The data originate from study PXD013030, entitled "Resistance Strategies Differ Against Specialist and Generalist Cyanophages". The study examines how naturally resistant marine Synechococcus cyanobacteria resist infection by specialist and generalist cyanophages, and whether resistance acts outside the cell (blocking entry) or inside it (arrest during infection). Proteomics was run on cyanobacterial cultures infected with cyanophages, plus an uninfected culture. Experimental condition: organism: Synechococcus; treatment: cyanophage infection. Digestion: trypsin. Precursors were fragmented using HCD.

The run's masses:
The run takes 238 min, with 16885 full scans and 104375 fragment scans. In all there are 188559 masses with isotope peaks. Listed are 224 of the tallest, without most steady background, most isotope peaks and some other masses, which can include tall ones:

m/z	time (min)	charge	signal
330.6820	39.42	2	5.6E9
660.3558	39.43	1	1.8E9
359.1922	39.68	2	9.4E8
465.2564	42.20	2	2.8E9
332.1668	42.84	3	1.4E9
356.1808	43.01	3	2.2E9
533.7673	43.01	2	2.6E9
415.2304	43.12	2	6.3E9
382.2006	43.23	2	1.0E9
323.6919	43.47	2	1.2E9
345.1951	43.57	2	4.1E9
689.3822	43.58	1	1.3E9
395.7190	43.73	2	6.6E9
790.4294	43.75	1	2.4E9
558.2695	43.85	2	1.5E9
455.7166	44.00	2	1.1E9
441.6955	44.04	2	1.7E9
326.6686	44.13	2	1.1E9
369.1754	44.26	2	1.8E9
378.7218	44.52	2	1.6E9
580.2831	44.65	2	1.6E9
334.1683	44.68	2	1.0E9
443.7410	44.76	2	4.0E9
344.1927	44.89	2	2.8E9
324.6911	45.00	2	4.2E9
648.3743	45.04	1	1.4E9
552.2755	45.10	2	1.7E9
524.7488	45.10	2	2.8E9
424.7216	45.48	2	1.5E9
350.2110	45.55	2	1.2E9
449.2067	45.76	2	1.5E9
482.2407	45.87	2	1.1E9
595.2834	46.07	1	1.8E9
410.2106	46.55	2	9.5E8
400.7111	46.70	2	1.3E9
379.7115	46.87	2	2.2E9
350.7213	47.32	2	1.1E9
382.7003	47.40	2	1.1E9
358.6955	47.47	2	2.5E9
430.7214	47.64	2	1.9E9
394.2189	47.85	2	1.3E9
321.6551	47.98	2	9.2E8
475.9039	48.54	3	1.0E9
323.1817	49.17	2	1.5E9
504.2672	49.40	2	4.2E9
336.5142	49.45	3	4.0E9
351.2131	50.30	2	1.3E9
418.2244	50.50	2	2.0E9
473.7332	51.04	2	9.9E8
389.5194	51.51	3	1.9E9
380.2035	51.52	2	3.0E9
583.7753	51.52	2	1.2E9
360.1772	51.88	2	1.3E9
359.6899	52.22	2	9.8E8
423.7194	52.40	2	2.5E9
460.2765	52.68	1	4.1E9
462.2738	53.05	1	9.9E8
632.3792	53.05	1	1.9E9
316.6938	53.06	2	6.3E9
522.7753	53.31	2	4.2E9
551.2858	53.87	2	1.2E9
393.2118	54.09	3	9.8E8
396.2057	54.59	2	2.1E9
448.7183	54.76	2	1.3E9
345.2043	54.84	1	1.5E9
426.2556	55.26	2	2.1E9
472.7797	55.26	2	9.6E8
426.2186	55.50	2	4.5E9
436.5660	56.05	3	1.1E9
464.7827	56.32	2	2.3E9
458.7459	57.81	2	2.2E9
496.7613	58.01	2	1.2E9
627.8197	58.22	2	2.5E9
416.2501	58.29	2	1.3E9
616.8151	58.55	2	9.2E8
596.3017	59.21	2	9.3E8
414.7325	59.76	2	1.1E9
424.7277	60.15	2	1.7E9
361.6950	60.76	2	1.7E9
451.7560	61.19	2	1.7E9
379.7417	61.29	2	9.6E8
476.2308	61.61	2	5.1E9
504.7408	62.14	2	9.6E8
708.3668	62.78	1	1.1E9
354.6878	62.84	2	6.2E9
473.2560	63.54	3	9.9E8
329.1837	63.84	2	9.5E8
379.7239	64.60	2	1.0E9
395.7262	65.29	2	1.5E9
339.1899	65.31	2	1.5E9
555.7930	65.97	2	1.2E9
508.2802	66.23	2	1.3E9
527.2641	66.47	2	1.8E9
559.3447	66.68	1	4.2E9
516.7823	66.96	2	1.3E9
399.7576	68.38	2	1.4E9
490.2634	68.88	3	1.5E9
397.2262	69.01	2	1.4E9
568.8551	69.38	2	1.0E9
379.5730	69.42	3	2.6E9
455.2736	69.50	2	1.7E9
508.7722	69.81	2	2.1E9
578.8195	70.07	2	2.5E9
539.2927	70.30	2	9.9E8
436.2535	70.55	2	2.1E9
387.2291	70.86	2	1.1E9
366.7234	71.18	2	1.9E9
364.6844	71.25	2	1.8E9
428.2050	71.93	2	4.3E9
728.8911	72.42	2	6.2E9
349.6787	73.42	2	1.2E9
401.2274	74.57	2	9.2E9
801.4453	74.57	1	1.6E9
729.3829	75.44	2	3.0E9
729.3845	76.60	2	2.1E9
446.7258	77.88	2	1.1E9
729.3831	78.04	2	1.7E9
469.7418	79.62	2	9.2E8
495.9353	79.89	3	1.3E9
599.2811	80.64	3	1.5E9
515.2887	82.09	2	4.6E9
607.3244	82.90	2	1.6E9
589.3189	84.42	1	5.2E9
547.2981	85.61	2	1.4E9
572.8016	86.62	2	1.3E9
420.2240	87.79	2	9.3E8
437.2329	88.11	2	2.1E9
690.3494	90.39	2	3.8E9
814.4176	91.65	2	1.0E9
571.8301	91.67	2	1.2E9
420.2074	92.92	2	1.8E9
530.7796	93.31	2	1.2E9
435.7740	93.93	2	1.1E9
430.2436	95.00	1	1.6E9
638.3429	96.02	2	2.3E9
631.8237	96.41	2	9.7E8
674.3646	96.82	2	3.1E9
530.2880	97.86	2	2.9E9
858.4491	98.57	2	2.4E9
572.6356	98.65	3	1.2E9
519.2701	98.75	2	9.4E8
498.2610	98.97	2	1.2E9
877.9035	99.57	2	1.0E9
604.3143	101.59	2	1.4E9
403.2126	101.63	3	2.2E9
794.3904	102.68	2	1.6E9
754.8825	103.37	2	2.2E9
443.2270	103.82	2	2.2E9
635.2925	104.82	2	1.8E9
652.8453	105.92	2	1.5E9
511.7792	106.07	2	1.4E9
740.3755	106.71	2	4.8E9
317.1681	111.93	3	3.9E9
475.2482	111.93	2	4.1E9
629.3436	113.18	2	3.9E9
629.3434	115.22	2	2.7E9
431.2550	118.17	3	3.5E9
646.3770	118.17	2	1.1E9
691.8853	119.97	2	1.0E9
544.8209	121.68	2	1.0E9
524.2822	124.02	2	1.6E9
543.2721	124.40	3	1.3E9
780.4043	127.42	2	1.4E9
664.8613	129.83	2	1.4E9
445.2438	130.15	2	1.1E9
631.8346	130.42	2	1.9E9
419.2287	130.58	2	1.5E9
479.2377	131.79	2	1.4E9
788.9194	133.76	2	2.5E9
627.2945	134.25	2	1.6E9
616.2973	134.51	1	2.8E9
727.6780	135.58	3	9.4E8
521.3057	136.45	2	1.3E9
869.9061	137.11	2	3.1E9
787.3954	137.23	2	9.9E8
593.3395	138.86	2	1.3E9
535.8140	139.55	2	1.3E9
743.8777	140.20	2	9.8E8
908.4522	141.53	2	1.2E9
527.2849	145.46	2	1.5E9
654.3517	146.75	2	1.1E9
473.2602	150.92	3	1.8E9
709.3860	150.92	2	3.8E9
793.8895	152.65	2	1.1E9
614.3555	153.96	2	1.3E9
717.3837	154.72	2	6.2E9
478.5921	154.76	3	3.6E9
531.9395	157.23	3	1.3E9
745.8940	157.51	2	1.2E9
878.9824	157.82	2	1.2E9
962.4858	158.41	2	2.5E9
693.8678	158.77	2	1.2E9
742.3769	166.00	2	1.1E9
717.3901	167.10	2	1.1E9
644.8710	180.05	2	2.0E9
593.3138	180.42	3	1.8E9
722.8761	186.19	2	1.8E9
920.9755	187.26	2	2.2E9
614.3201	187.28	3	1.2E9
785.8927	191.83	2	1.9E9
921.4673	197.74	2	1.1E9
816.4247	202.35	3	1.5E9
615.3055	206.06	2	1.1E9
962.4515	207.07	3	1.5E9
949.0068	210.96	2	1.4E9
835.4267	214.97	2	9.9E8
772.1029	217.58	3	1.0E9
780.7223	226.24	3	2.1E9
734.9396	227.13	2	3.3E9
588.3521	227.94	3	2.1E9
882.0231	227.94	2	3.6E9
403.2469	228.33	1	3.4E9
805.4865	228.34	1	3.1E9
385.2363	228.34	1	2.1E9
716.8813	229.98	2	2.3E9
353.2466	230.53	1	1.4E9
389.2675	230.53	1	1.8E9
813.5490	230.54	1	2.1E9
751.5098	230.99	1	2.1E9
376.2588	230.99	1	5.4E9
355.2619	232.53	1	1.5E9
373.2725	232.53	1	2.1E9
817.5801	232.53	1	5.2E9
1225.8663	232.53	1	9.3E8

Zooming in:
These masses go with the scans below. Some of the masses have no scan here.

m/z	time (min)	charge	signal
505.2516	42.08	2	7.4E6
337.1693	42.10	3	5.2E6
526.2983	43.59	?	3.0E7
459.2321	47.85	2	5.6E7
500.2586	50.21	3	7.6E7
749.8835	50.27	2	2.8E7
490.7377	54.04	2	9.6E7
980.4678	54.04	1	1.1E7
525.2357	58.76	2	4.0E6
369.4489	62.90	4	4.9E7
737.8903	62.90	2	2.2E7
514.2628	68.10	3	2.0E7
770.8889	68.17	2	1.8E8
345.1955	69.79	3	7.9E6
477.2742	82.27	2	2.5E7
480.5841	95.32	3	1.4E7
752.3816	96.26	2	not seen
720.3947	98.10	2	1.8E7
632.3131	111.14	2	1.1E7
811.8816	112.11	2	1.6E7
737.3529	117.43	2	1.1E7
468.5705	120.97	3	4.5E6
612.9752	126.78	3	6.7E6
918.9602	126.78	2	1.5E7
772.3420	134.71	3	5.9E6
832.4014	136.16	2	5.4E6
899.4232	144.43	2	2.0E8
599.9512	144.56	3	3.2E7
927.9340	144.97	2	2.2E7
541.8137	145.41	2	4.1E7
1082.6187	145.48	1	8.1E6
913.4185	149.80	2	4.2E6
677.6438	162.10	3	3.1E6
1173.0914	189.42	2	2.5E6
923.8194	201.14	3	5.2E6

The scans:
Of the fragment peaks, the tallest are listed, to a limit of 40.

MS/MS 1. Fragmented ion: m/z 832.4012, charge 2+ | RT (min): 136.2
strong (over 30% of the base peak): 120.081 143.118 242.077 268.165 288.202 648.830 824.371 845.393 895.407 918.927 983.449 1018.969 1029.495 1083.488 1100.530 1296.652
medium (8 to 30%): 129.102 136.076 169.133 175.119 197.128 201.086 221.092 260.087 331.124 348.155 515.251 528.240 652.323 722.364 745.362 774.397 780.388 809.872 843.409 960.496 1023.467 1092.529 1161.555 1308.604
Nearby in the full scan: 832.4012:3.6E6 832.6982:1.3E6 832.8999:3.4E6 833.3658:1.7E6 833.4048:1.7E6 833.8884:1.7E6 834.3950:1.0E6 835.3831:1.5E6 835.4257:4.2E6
Suggested sequence: [+57.0215]-LGQGDLQAGDGFAAMR
How sure: very low, 30%
Ion assignments:
ion	m/z
immonium F	120.081
a1	143.118
y1	175.119
b5	528.240
y6	652.323
y8	824.371
y9	895.407
y10	1023.467
y13	1308.604

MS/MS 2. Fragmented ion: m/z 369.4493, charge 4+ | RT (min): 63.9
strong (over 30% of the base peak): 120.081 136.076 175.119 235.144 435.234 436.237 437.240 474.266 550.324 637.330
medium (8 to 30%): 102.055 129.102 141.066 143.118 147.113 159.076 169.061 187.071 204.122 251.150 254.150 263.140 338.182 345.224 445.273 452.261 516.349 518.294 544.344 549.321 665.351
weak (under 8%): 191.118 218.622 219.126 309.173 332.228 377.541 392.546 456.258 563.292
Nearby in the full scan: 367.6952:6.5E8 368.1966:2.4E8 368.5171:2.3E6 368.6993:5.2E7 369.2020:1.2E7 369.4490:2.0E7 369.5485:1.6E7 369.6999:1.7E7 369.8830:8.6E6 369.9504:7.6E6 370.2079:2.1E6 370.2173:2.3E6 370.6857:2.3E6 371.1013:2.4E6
Suggested sequence: EGISKDEAEALK[+57.0215]K
How sure: low, 40%
Ion assignments:
ion	m/z
a1	102.055
y1-H2O	129.102
y1	147.113
a2	159.076
b2-H2O	169.061
b2	187.071
y2	332.228
y10^3	392.546
y4	516.349

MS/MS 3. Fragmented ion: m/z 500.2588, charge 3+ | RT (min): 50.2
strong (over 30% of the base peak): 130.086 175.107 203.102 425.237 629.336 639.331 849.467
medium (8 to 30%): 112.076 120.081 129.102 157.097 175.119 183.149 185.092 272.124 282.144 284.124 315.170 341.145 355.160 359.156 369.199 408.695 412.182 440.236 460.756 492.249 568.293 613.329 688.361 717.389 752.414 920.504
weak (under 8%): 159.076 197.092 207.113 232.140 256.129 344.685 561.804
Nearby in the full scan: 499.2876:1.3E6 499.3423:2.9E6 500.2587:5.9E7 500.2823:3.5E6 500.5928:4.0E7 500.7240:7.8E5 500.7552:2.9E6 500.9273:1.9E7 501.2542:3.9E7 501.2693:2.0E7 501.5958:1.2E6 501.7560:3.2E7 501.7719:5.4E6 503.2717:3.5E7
Suggested sequence: TTSSTTAPIAQAHGR
How sure: very high, 99%
Ion assignments:
ion	m/z
a2	175.107
y1	175.119
b2-H2O	185.092
b2	203.102
y2	232.140
b3-H2O	272.124
b4-H2O	359.156
y3	369.199
y8^2	425.237
y4	440.236
y9^2	460.756
y11^2	561.804
y5	568.293
y6	639.331
y7	752.414
y8	849.467
y9	920.504

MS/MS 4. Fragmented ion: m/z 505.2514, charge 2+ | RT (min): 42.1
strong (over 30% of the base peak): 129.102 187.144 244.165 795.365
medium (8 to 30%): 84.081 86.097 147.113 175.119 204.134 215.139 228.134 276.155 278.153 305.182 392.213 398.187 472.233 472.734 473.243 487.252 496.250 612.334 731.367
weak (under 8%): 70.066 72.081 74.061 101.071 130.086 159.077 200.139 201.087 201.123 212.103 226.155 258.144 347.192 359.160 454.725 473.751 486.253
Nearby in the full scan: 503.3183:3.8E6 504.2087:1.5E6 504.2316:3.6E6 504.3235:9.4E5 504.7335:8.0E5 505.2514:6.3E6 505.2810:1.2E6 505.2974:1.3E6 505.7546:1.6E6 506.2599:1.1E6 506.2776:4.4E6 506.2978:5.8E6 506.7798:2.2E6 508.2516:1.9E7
Suggested sequence: TISEEM[+15.9949]KR
How sure: high, 90%
Ion assignments:
ion	m/z
a1	74.061
immonium K-NH3	84.081
immonium L/I	86.097
y1	175.119
a2	187.144
b2	215.139
y6^2	398.187
y7^2	454.725
prec-H2O^2	496.250
y6-CH4SO	731.367
y6	795.365

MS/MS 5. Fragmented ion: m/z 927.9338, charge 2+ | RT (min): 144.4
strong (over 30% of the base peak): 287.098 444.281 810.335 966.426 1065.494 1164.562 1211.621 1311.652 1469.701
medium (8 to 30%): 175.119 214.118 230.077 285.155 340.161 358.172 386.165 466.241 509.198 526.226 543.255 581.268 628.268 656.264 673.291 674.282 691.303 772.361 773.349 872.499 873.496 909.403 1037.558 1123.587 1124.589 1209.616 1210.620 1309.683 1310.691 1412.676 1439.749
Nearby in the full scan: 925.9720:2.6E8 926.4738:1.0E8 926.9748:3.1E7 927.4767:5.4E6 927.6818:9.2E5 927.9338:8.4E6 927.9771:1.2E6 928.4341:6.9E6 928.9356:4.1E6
Suggested sequence: [+57.0215]-GDGVGTFVVGVNDDQYR
How sure: low, 40%
Alternatives: GD[+57.0215]GVGTFVVGVNDDQYR - very low, 25%
Localization is not certain.
Ion assignments, taking the likeliest candidate:
ion	m/z
y1	175.119
int(VN)	214.118
b2	230.077
b3	287.098
a4	358.172
b4	386.165
y3	466.241
b6-H2O	526.226
y4	581.268
b7-H2O	673.291
b7	691.303
b8-H2O	772.361
y6	810.335
y7	909.403
y8	966.426
y9	1065.494
y10	1164.562
y12	1412.676
y13	1469.701

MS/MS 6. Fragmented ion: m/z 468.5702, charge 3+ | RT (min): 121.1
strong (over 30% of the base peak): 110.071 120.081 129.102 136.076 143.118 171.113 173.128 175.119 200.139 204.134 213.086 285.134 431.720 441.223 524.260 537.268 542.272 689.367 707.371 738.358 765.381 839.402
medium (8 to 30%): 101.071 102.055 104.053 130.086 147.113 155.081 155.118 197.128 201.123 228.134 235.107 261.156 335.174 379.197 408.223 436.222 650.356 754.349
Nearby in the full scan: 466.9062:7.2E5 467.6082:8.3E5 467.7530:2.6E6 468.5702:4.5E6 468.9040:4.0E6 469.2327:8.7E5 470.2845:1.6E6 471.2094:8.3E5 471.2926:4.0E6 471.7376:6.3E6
Suggested sequence: HFGVTPDLTTMGK
How sure: very high, 99%
Ion assignments:
ion	m/z
immonium M	104.053
immonium H	110.071
immonium F	120.081
y1-H2O	129.102
y1-NH3	130.086
y1	147.113
int(VT-CO)	173.128
int(VT)	201.123
y2	204.134
int(PD)	213.086
b2	285.134
y3	335.174
y8^2	431.720
y4	436.222
b4	441.223
b5-H2O	524.260
y5	537.268
b5	542.272
y6	650.356
b7	754.349
y7	765.381

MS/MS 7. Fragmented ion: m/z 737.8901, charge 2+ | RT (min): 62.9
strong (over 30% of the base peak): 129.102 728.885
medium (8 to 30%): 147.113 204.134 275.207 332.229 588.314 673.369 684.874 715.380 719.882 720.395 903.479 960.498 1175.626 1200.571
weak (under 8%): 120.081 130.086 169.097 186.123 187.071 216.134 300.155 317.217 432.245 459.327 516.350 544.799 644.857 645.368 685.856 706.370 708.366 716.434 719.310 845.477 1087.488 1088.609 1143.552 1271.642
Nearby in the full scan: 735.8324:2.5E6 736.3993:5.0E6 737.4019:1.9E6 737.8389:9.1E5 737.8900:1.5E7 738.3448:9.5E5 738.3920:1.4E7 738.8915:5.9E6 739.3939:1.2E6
Suggested sequence: none found

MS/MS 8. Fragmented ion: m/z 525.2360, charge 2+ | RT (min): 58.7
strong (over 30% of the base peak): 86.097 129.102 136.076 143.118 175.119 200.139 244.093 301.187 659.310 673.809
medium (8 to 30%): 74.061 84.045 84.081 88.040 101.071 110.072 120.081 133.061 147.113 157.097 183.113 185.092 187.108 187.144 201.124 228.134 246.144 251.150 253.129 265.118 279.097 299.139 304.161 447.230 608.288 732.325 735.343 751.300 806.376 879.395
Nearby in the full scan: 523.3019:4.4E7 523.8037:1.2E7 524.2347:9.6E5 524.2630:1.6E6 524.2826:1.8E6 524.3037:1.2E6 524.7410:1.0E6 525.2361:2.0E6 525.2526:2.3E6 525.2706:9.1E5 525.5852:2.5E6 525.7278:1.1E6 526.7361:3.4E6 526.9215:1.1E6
Suggested sequence: DQFPDGSQR
How sure: very high, 98%
Ion assignments:
ion	m/z
immonium Q-NH3	84.045
a1	88.040
immonium Q	101.071
immonium F	120.081
y1	175.119
b2	244.093
y4	447.230
y6	659.310
y7	806.376

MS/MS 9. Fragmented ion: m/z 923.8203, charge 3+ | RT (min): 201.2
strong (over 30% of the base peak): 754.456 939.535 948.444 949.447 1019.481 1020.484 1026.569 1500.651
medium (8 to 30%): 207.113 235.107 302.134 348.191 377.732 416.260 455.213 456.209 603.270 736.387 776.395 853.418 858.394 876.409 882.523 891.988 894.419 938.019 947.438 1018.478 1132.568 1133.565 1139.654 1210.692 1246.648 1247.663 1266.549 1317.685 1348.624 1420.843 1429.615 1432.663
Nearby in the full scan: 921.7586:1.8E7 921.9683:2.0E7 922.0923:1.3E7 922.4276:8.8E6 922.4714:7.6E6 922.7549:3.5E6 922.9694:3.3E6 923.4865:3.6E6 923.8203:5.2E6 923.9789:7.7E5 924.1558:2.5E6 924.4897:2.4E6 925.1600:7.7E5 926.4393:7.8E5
Suggested sequence: SDVATFTTAPLDEPIALSGQPQLQIR as its M+1 isotope
How sure: high, 90%
Ion assignments:
ion	m/z
b3	302.134
y6^2	377.732
y3	416.260
int(PLDE)	455.213
b5-H2O	456.209
y6	754.456
b9-H2O	876.409
y7	882.523
b9	894.419
y17^2	938.019
y8	939.535
y9	1026.569
y10	1139.654
y11	1210.692
b13	1348.624

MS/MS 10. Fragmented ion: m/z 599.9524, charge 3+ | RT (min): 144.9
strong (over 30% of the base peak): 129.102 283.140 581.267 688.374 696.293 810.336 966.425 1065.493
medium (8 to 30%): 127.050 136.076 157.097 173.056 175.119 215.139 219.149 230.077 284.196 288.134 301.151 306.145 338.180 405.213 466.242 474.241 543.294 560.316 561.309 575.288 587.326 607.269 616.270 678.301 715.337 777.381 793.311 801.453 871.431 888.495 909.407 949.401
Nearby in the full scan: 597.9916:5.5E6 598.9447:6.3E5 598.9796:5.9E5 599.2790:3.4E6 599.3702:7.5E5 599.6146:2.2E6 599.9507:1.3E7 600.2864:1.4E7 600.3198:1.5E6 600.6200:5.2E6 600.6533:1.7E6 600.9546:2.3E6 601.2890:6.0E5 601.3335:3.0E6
Suggested sequence: GDGVGTFVVGVNDDQYR
How sure: very high, 99%
Ion assignments:
ion	m/z
int(GV-CO)	129.102
immonium Y	136.076
int(GV)	157.097
b2	173.056
y1	175.119
b3	230.077
int(GTF-H2O)	288.134
int(GTF)	306.145
y2	338.180
int(VGTF)	405.213
y3	466.242
y4	581.267
b7-H2O	616.270
y5	696.293
b8-H2O	715.337
y6-NH3	793.311
y6	810.336
b10-H2O	871.431
y7	909.407
y8-NH3	949.401
y8	966.425
y9	1065.493

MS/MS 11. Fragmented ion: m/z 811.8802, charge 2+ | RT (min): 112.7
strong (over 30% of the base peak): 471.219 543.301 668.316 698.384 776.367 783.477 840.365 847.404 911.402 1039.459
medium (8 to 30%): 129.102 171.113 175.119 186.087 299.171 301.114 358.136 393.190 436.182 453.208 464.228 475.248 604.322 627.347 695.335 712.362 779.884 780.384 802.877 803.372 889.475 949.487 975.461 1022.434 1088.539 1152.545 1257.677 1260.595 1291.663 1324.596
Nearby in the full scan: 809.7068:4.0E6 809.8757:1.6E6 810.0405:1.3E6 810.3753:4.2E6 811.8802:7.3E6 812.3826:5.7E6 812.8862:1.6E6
Suggested sequence: LGQGDLQAGDGFAAM[+15.9949]R
How sure: very high, 99%
Ion assignments:
ion	m/z
b2	171.113
y1	175.119
int(GQ)	186.087
b3	299.171
int(QGD)	301.114
int(GQGD)	358.136
y3	393.190
b5-H2O	453.208
y4	464.228
b5	471.219
y6-CH4SO	604.322
y6	668.316
b7-NH3	695.335
b7	712.362
y8-CH4SO	776.367
prec-CH4SO^2	779.884
prec-CH4SO^2+i	780.384
prec-H2O^2	802.877
prec-NH3^2	803.372
y8	840.365
y9-CH4SO	847.404
y9	911.402
y10-CH4SO	975.461
y10-NH3	1022.434
y10	1039.459
y11	1152.545
y13-CH4SO	1260.595
y13	1324.596

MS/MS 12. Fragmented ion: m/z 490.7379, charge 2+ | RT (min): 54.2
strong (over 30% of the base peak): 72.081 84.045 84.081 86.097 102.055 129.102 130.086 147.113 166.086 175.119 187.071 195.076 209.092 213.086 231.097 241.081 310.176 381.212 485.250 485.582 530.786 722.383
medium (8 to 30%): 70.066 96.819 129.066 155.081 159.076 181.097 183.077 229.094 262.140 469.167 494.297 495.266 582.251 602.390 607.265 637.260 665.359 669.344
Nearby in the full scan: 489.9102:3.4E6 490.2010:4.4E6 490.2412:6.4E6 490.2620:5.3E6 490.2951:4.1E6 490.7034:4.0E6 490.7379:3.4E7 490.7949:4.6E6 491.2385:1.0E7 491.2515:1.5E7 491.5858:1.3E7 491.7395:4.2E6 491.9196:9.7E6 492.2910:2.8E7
Suggested sequence: EEGGNLAYK
How sure: very high, 99%
Ion assignments:
ion	m/z
immonium E-H2O	84.045
immonium K-NH3	84.081
immonium L/I	86.097
a1	102.055
y1-H2O	129.102
y1-NH3	130.086
y1	147.113
int(EG-CO)	159.076
int(EG)	187.071
int(GGN)	229.094
a2	231.097
b2-H2O	241.081
y2	310.176
y3	381.212
b5-H2O	469.167
y4	494.297
b6-H2O	582.251
y6	665.359
y7	722.383

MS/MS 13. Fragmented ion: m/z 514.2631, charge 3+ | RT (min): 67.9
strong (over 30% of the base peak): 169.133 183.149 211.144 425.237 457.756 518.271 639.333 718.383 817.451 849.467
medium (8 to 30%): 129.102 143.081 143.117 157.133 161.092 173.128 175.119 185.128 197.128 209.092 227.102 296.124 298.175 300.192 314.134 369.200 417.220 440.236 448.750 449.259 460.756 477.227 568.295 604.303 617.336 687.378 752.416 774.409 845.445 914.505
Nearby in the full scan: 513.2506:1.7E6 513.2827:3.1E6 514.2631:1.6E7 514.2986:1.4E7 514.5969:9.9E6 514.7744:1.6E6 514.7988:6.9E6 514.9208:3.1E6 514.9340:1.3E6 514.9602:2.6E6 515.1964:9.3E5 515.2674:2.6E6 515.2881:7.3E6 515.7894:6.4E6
Against scan 3, the neutral mass is about 42.01 Da heavier. Recurring here: scan 3's y3, y4, y5, y6, y7, y8, y8^2 and y9^2.
Suggested sequence: [+42.0106]-TTSSTTAPIAQAHGR
How sure: very high, 99%
Ion assignments:
ion	m/z
y1	175.119
b2-H2O	227.102
b3-H2O	314.134
y3	369.200
y8^2	425.237
y4	440.236
y9^2	460.756
y5	568.295
y6	639.333
y7	752.416
y8	849.467

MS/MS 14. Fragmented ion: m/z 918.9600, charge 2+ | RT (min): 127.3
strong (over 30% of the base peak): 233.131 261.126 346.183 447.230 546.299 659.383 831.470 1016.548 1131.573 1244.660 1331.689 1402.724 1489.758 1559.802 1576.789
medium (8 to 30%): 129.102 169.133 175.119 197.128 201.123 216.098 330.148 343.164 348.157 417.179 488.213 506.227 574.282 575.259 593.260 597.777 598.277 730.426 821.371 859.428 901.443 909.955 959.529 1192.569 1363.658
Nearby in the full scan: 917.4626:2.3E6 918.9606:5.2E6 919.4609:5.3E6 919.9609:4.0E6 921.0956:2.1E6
Suggested sequence: M[+15.9949]LSSASLDGQTALVTGGGR
How sure: very high, 99%
Ion assignments:
ion	m/z
y1	175.119
b2-CH4SO	197.128
int(LS)	201.123
int(TGG)	216.098
a2	233.131
b2	261.126
b3-H2O	330.148
y4	346.183
b3	348.157
b4-H2O	417.179
y5	447.230
b5-H2O	488.213
b5	506.227
y6	546.299
b6	593.260
y7	659.383
y8	730.426
b8	821.371
y9	831.470
prec-H2O^2	909.955
y10	959.529
y11	1016.548
y12	1131.573
y13	1244.660
y14	1331.689
y15	1402.724
y16	1489.758
y17	1576.789

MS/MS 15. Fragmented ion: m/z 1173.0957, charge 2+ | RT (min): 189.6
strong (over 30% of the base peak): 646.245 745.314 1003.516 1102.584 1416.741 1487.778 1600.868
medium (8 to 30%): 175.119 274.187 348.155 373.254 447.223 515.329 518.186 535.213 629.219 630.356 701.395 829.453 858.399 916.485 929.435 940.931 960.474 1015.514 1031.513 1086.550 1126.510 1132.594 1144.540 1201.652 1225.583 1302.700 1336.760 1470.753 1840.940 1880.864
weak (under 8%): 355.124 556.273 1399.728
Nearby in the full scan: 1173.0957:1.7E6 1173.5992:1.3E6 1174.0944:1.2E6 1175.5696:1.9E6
Suggested sequence: [-17.0265]-QYDQQVLANTVVSSGAADAAVVR
How sure: very high, 99%
Ion assignments:
ion	m/z
y1	175.119
y2	274.187
y3	373.254
y5	515.329
b4	518.186
int(YDQQ)	535.213
b5-NH3	629.219
y6	630.356
b5	646.245
y7	701.395
b6	745.314
y9	829.453
b7	858.399
y10	916.485
b8	929.435
y11	1003.516
y12	1102.584
b10-H2O	1126.510
y13	1201.652
b11-H2O	1225.583
y14	1302.700
y15-NH3	1399.728
y15	1416.741
y16-NH3	1470.753
y16	1487.778
y17	1600.868

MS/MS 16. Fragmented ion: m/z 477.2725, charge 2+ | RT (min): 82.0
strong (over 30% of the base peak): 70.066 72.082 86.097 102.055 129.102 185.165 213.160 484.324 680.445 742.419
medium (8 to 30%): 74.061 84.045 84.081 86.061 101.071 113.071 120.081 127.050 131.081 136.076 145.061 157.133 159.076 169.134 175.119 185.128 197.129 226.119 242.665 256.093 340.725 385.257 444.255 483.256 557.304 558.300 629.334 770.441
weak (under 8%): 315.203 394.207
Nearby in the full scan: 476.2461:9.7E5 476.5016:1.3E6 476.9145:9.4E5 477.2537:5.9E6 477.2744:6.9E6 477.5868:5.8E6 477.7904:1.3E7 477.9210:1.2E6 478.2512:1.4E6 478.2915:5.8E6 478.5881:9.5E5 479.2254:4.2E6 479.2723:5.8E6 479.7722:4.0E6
Suggested sequence: GSEPVPVIR
How sure: high, 95%
Ion assignments:
ion	m/z
immonium P	70.066
immonium V	72.082
immonium E-H2O	84.045
immonium L/I	86.097
immonium E	102.055
b2-H2O	127.050
b2	145.061
int(PV-CO)	169.134
y1	175.119
int(VI-CO)	185.165
int(PV)	197.129
int(VI)	213.160
y4^2	242.665
b3-H2O	256.093
y6^2	340.725
y4	484.324
y6	680.445

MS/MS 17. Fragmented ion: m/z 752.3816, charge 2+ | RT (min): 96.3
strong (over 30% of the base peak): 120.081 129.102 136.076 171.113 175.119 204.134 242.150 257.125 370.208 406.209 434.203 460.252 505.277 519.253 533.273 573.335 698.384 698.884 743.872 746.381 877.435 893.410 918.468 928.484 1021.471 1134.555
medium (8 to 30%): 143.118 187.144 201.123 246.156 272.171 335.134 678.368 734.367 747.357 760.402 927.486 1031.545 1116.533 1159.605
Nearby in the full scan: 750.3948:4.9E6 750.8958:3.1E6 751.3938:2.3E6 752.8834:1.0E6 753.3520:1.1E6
Suggested sequence: IGAQLQM[+15.9949]NLSGEAR
How sure: very high, 99%
Ion assignments:
ion	m/z
a2	143.118
b2	171.113
y1	175.119
b3	242.150
y2	246.156
int(GAQ)	257.125
b4	370.208
y5	519.253
prec-NH3^2	743.872
y7	746.381
y8	893.410
y9	1021.471
y10	1134.555

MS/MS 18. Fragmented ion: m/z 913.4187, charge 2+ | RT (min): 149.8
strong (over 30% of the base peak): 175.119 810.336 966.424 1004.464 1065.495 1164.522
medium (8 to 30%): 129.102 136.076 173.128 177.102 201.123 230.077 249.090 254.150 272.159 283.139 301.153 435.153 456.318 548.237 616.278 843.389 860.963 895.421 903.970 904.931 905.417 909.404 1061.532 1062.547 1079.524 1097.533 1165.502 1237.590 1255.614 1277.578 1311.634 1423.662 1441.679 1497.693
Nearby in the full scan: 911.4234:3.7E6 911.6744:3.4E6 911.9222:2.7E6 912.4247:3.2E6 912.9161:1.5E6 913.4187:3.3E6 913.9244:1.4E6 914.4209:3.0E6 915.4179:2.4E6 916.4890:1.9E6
Against scan 10, this peptide measures about 27.99 Da heavier. Recurring here: scan 10's b3, y1, y6, y7, y8 and y9.
Suggested sequence: GDGVGT[+27.9949]FVVGVNDDQYR
How sure: high, 85%
Ion assignments:
ion	m/z
immonium Y	136.076
y1	175.119
b3	230.077
y6	810.336
y7	909.404
y8	966.424
y9	1065.495
y11	1311.634
y13	1497.693

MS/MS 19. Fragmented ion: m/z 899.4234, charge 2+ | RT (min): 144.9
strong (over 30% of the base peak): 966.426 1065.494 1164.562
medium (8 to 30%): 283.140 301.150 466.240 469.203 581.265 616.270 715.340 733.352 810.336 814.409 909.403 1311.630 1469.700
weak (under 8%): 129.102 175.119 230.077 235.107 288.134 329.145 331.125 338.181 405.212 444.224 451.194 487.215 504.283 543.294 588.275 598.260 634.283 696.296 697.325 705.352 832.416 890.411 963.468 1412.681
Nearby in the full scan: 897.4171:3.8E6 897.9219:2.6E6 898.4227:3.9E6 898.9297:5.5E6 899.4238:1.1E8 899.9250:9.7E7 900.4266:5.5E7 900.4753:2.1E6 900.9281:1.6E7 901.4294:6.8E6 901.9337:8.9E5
The same neutral mass as scan 10, in a different charge state and at about the same time. The peaks in common include that scan's y2, y3, y4, y5, y6, y7, y8 and y9.
Suggested sequence: GDGVGTFVVGVNDDQYR
How sure: very high, 99%
Ion assignments:
ion	m/z
y1	175.119
b3	230.077
a4	301.150
b4	329.145
y2	338.181
int(VGTF)	405.212
y3	466.240
b6-H2O	469.203
b6	487.215
y4	581.265
b7-H2O	616.270
b7	634.283
y5	696.296
a8	705.352
b8-H2O	715.340
b8	733.352
y6	810.336
b9-H2O	814.409
b9	832.416
prec-H2O^2	890.411
y7	909.403
y8	966.426
y9	1065.494
y10	1164.562
y11	1311.630
y12	1412.681
y13	1469.700

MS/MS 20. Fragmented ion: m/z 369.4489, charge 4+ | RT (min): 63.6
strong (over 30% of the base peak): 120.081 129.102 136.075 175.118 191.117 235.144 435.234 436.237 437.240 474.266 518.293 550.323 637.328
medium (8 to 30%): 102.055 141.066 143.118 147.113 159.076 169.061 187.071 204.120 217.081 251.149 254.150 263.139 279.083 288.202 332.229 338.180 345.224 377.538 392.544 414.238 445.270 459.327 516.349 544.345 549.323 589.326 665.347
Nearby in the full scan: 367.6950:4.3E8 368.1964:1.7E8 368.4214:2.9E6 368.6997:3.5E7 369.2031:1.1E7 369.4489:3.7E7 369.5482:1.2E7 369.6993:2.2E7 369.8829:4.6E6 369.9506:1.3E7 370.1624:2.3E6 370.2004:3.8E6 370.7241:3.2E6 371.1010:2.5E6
Suggested sequence: EGISKDEAEALK[+57.0215]K
How sure: very low, 35%
Ion assignments:
ion	m/z
a1	102.055
y1-H2O	129.102
y1	147.113
a2	159.076
b2-H2O	169.061
b2	187.071
y2	332.229
y10^3	392.544
y7-H2O^2	414.238
y4	516.349

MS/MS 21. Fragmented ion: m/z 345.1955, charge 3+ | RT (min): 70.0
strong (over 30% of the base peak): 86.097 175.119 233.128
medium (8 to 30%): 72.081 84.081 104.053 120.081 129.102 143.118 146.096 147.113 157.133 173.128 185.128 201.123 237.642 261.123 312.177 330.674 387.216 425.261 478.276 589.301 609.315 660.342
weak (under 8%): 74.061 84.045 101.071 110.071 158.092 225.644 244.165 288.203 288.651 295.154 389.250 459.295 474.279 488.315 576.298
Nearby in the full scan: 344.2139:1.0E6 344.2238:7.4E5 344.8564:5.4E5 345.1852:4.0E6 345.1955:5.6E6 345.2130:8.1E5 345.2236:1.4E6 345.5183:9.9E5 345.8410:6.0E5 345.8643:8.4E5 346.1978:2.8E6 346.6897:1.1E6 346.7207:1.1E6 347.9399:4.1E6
Suggested sequence: [-17.0265]-QRPIMIHR
How sure: very high, 99%
Ion assignments:
ion	m/z
a1	84.045
immonium L/I	86.097
immonium Q	101.071
immonium M	104.053
immonium H	110.071
y1-NH3	158.092
y1	175.119
y2-NH3	295.154
y2	312.177
y3	425.261
b4	478.276
b5	609.315

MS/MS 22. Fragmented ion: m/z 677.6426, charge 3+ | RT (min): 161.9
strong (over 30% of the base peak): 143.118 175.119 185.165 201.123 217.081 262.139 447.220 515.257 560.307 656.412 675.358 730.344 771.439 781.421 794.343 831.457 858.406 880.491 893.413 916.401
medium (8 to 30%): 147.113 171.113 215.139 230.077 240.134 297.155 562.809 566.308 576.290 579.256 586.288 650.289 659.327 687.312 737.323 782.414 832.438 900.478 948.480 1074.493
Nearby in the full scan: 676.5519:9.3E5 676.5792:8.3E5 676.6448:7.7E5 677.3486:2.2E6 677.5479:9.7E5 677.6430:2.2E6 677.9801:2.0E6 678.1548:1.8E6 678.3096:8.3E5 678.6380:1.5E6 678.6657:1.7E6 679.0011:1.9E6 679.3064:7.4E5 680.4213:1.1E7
Suggested sequence: TDVTELFGQM[+15.9949]VGSAEM[+15.9949]QR
How sure: very high, 99%
Ion assignments:
ion	m/z
y1	175.119
b2	217.081
int(ELFG)	447.220
y4-CH4SO	515.257
y4	579.256
y5	650.289
b6	659.327
y7-CH4SO	730.344
y6	737.323
y7	794.343
y8	893.413

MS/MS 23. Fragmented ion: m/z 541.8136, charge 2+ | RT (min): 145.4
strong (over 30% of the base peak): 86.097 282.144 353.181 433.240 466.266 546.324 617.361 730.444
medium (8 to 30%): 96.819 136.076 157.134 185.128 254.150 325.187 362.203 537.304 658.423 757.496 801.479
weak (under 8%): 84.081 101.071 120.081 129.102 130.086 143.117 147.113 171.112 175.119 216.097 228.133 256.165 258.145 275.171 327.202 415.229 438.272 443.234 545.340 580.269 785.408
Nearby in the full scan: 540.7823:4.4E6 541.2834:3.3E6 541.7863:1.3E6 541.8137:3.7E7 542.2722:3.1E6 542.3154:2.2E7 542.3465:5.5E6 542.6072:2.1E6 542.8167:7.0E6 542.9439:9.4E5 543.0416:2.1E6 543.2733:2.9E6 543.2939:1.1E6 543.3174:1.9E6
Suggested sequence: [-17.0265]-QAVALAIASQK
How sure: very high, 99%
Ion assignments:
ion	m/z
immonium K-NH3	84.081
immonium L/I	86.097
immonium Q	101.071
y1-H2O	129.102
y1-NH3	130.086
int(AV-CO)	143.117
y1	147.113
int(AL-CO)	157.134
int(AV)	171.112
int(AL)	185.128
int(SQ)	216.097
a3	254.150
int(ALA)	256.165
y2-NH3	258.145
y2	275.171
b3	282.144
a4	325.187
b4	353.181
y3	362.203
y4-H2O	415.229
y4	433.240
a5	438.272
b5	466.266
b6	537.304
y5	546.324
y6	617.361
y7	730.444
y8	801.479

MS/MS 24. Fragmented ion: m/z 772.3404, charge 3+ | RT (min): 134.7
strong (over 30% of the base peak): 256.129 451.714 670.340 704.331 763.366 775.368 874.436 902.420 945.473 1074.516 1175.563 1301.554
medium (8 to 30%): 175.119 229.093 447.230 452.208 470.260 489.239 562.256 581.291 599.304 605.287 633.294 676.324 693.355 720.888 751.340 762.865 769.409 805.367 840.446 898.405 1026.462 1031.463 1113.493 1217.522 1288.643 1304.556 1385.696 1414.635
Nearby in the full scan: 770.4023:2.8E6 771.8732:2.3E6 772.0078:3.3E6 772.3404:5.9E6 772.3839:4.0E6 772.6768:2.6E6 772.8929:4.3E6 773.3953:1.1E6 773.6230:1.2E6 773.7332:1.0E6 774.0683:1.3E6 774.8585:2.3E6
Suggested sequence: NNAESIAFYSGEEPEAAETER as its M+1 isotope
How sure: high, 90%
Ion assignments:
ion	m/z
y1	175.119
b2	229.093
y8^2	451.714
y5	605.287
y6	676.324
y7	805.367
y8	902.420
y9	1031.463
y11	1217.522
y12	1304.556

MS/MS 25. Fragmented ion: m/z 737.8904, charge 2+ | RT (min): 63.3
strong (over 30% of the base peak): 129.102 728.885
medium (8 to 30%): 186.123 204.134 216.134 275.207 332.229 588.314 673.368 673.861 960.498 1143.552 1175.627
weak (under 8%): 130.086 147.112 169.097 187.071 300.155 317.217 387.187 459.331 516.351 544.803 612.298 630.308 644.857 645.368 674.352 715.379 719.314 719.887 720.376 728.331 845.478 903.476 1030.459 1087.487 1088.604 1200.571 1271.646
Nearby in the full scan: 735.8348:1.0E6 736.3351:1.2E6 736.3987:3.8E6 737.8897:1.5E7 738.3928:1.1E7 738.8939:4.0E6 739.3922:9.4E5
Suggested sequence: EGISKDEAEALK[+57.0215]K
How sure: low, 45%
Alternatives: EGISKDE[+57.0215]AEALKK - very low, 10%; EGISKDEAE[+57.0215]ALKK - very low, 10%; EGISKDEAEALKK[+57.0215] - very low, 5%
Localization is not certain.
Ion assignments, taking the likeliest candidate:
ion	m/z
y1-H2O	129.102
y1-NH3	130.086
y1	147.112
b2	187.071
int(SK)	216.134
b3	300.155
y2	332.229
b4	387.187
y4	516.351
y9^2	544.803
y10^2	588.314
b6-H2O	612.298
b6	630.308
y11^2	644.857
y12^2	673.368
prec-H2O^2	728.885
y7	845.478
y8	960.498
b10	1030.459
y9	1088.604
b11	1143.552
y10	1175.627

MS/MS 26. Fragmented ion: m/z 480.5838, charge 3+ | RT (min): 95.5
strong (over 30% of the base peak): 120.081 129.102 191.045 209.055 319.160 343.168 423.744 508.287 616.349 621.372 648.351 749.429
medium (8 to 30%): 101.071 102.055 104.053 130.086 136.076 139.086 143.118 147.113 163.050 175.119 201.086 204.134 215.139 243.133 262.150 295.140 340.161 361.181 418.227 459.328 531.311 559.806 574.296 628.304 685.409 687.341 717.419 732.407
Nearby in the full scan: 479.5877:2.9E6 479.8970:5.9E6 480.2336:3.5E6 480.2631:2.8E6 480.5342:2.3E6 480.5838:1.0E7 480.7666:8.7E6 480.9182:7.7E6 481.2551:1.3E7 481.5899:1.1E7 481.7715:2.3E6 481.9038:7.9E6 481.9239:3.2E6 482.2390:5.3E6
Suggested sequence: EGISKDEAEALKK with a sodium ion in place of a proton (+21.982 Da); the site is not settled
How sure: low, 40%
Ion assignments:
ion	m/z
immonium E	102.055
y1-H2O	129.102
y1-NH3	130.086
y1	147.113
b2-H2O	191.045
b2	209.055
y4	459.328
y10^2	559.806
y11^2	616.349

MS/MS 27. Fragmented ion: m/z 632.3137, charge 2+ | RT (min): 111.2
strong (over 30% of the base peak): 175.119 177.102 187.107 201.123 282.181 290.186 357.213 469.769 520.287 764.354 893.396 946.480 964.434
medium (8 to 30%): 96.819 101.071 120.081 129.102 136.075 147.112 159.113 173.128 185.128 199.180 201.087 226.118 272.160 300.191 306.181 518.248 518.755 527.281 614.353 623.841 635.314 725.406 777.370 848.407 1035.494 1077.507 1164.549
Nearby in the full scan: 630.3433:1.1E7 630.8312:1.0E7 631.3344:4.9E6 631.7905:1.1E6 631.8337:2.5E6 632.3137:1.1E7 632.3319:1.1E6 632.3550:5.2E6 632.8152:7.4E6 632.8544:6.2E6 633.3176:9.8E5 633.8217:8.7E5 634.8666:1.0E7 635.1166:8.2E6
Suggested sequence: VSLAEEDPTFR
How sure: very high, 99%
Ion assignments:
ion	m/z
immonium F	120.081
a2	159.113
int(SL-CO)	173.128
y1	175.119
int(LA)	185.128
b2	187.107
int(AE)	201.087
int(SL)	201.123
int(SLA)	272.160
b3-H2O	282.181
b3	300.191
y4	520.287
y5	635.314
y6	764.354
y7	893.396
y8	964.434
y10	1164.549

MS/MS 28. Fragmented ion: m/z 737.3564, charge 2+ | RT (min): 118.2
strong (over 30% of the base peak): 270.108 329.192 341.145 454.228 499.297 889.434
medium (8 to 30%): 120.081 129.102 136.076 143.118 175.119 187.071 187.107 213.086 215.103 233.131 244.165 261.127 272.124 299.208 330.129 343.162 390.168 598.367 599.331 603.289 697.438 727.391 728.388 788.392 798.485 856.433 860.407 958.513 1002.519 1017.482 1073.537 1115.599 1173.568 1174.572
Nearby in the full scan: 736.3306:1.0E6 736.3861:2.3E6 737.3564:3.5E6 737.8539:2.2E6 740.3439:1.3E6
Suggested sequence: DVDADC[+57.0215]TVVGIPGR
How sure: very high, 99%
Ion assignments:
ion	m/z
y1	175.119
a2	187.107
b2	215.103
y3	329.192
b3	330.129
y5	499.297
y6	598.367
y7	697.438
y8	798.485
y9	958.513
y10	1073.537

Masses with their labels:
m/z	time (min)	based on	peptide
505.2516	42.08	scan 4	TISEEM[+15.9949]KR
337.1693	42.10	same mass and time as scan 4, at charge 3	TISEEM[+15.9949]KR
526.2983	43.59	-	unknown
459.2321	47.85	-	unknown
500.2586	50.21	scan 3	TTSSTTAPIAQAHGR
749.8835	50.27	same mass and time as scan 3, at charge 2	TTSSTTAPIAQAHGR
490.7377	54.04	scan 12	EEGGNLAYK
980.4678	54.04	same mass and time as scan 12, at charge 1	EEGGNLAYK
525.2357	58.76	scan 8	DQFPDGSQR
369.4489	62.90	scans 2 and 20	EGISKDEAEALK[+57.0215]K (only a guess)
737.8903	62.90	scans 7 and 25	EGISKDEAEALK[+57.0215]K (only a guess)
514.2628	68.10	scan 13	[+42.0106]-TTSSTTAPIAQAHGR
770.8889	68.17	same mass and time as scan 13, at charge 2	[+42.0106]-TTSSTTAPIAQAHGR
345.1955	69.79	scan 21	[-17.0265]-QRPIMIHR
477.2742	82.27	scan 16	GSEPVPVIR
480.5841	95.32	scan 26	EGISKDEAEALKK, carrying a sodium ion in place of a proton (+21.982 Da) at an undetermined site (only a guess)
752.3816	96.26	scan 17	IGAQLQM[+15.9949]NLSGEAR
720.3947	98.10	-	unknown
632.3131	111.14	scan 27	VSLAEEDPTFR
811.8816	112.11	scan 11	LGQGDLQAGDGFAAM[+15.9949]R
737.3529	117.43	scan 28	DVDADC[+57.0215]TVVGIPGR
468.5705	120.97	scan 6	HFGVTPDLTTMGK
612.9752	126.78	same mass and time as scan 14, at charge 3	M[+15.9949]LSSASLDGQTALVTGGGR
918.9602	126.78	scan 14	M[+15.9949]LSSASLDGQTALVTGGGR
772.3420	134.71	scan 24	NNAESIAFYSGEEPEAAETER as its M+1 isotope
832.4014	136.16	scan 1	[+57.0215]-LGQGDLQAGDGFAAMR (only a guess)
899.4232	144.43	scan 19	GDGVGTFVVGVNDDQYR
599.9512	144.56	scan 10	GDGVGTFVVGVNDDQYR
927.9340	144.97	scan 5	[+57.0215]-GDGVGTFVVGVNDDQYR (only a guess)
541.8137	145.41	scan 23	[-17.0265]-QAVALAIASQK
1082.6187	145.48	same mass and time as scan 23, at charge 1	[-17.0265]-QAVALAIASQK
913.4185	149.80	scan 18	GDGVGT[+27.9949]FVVGVNDDQYR
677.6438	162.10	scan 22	TDVTELFGQM[+15.9949]VGSAEM[+15.9949]QR
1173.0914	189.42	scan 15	[-17.0265]-QYDQQVLANTVVSSGAADAAVVR
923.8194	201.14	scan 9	SDVATFTTAPLDEPIALSGQPQLQIR as its M+1 isotope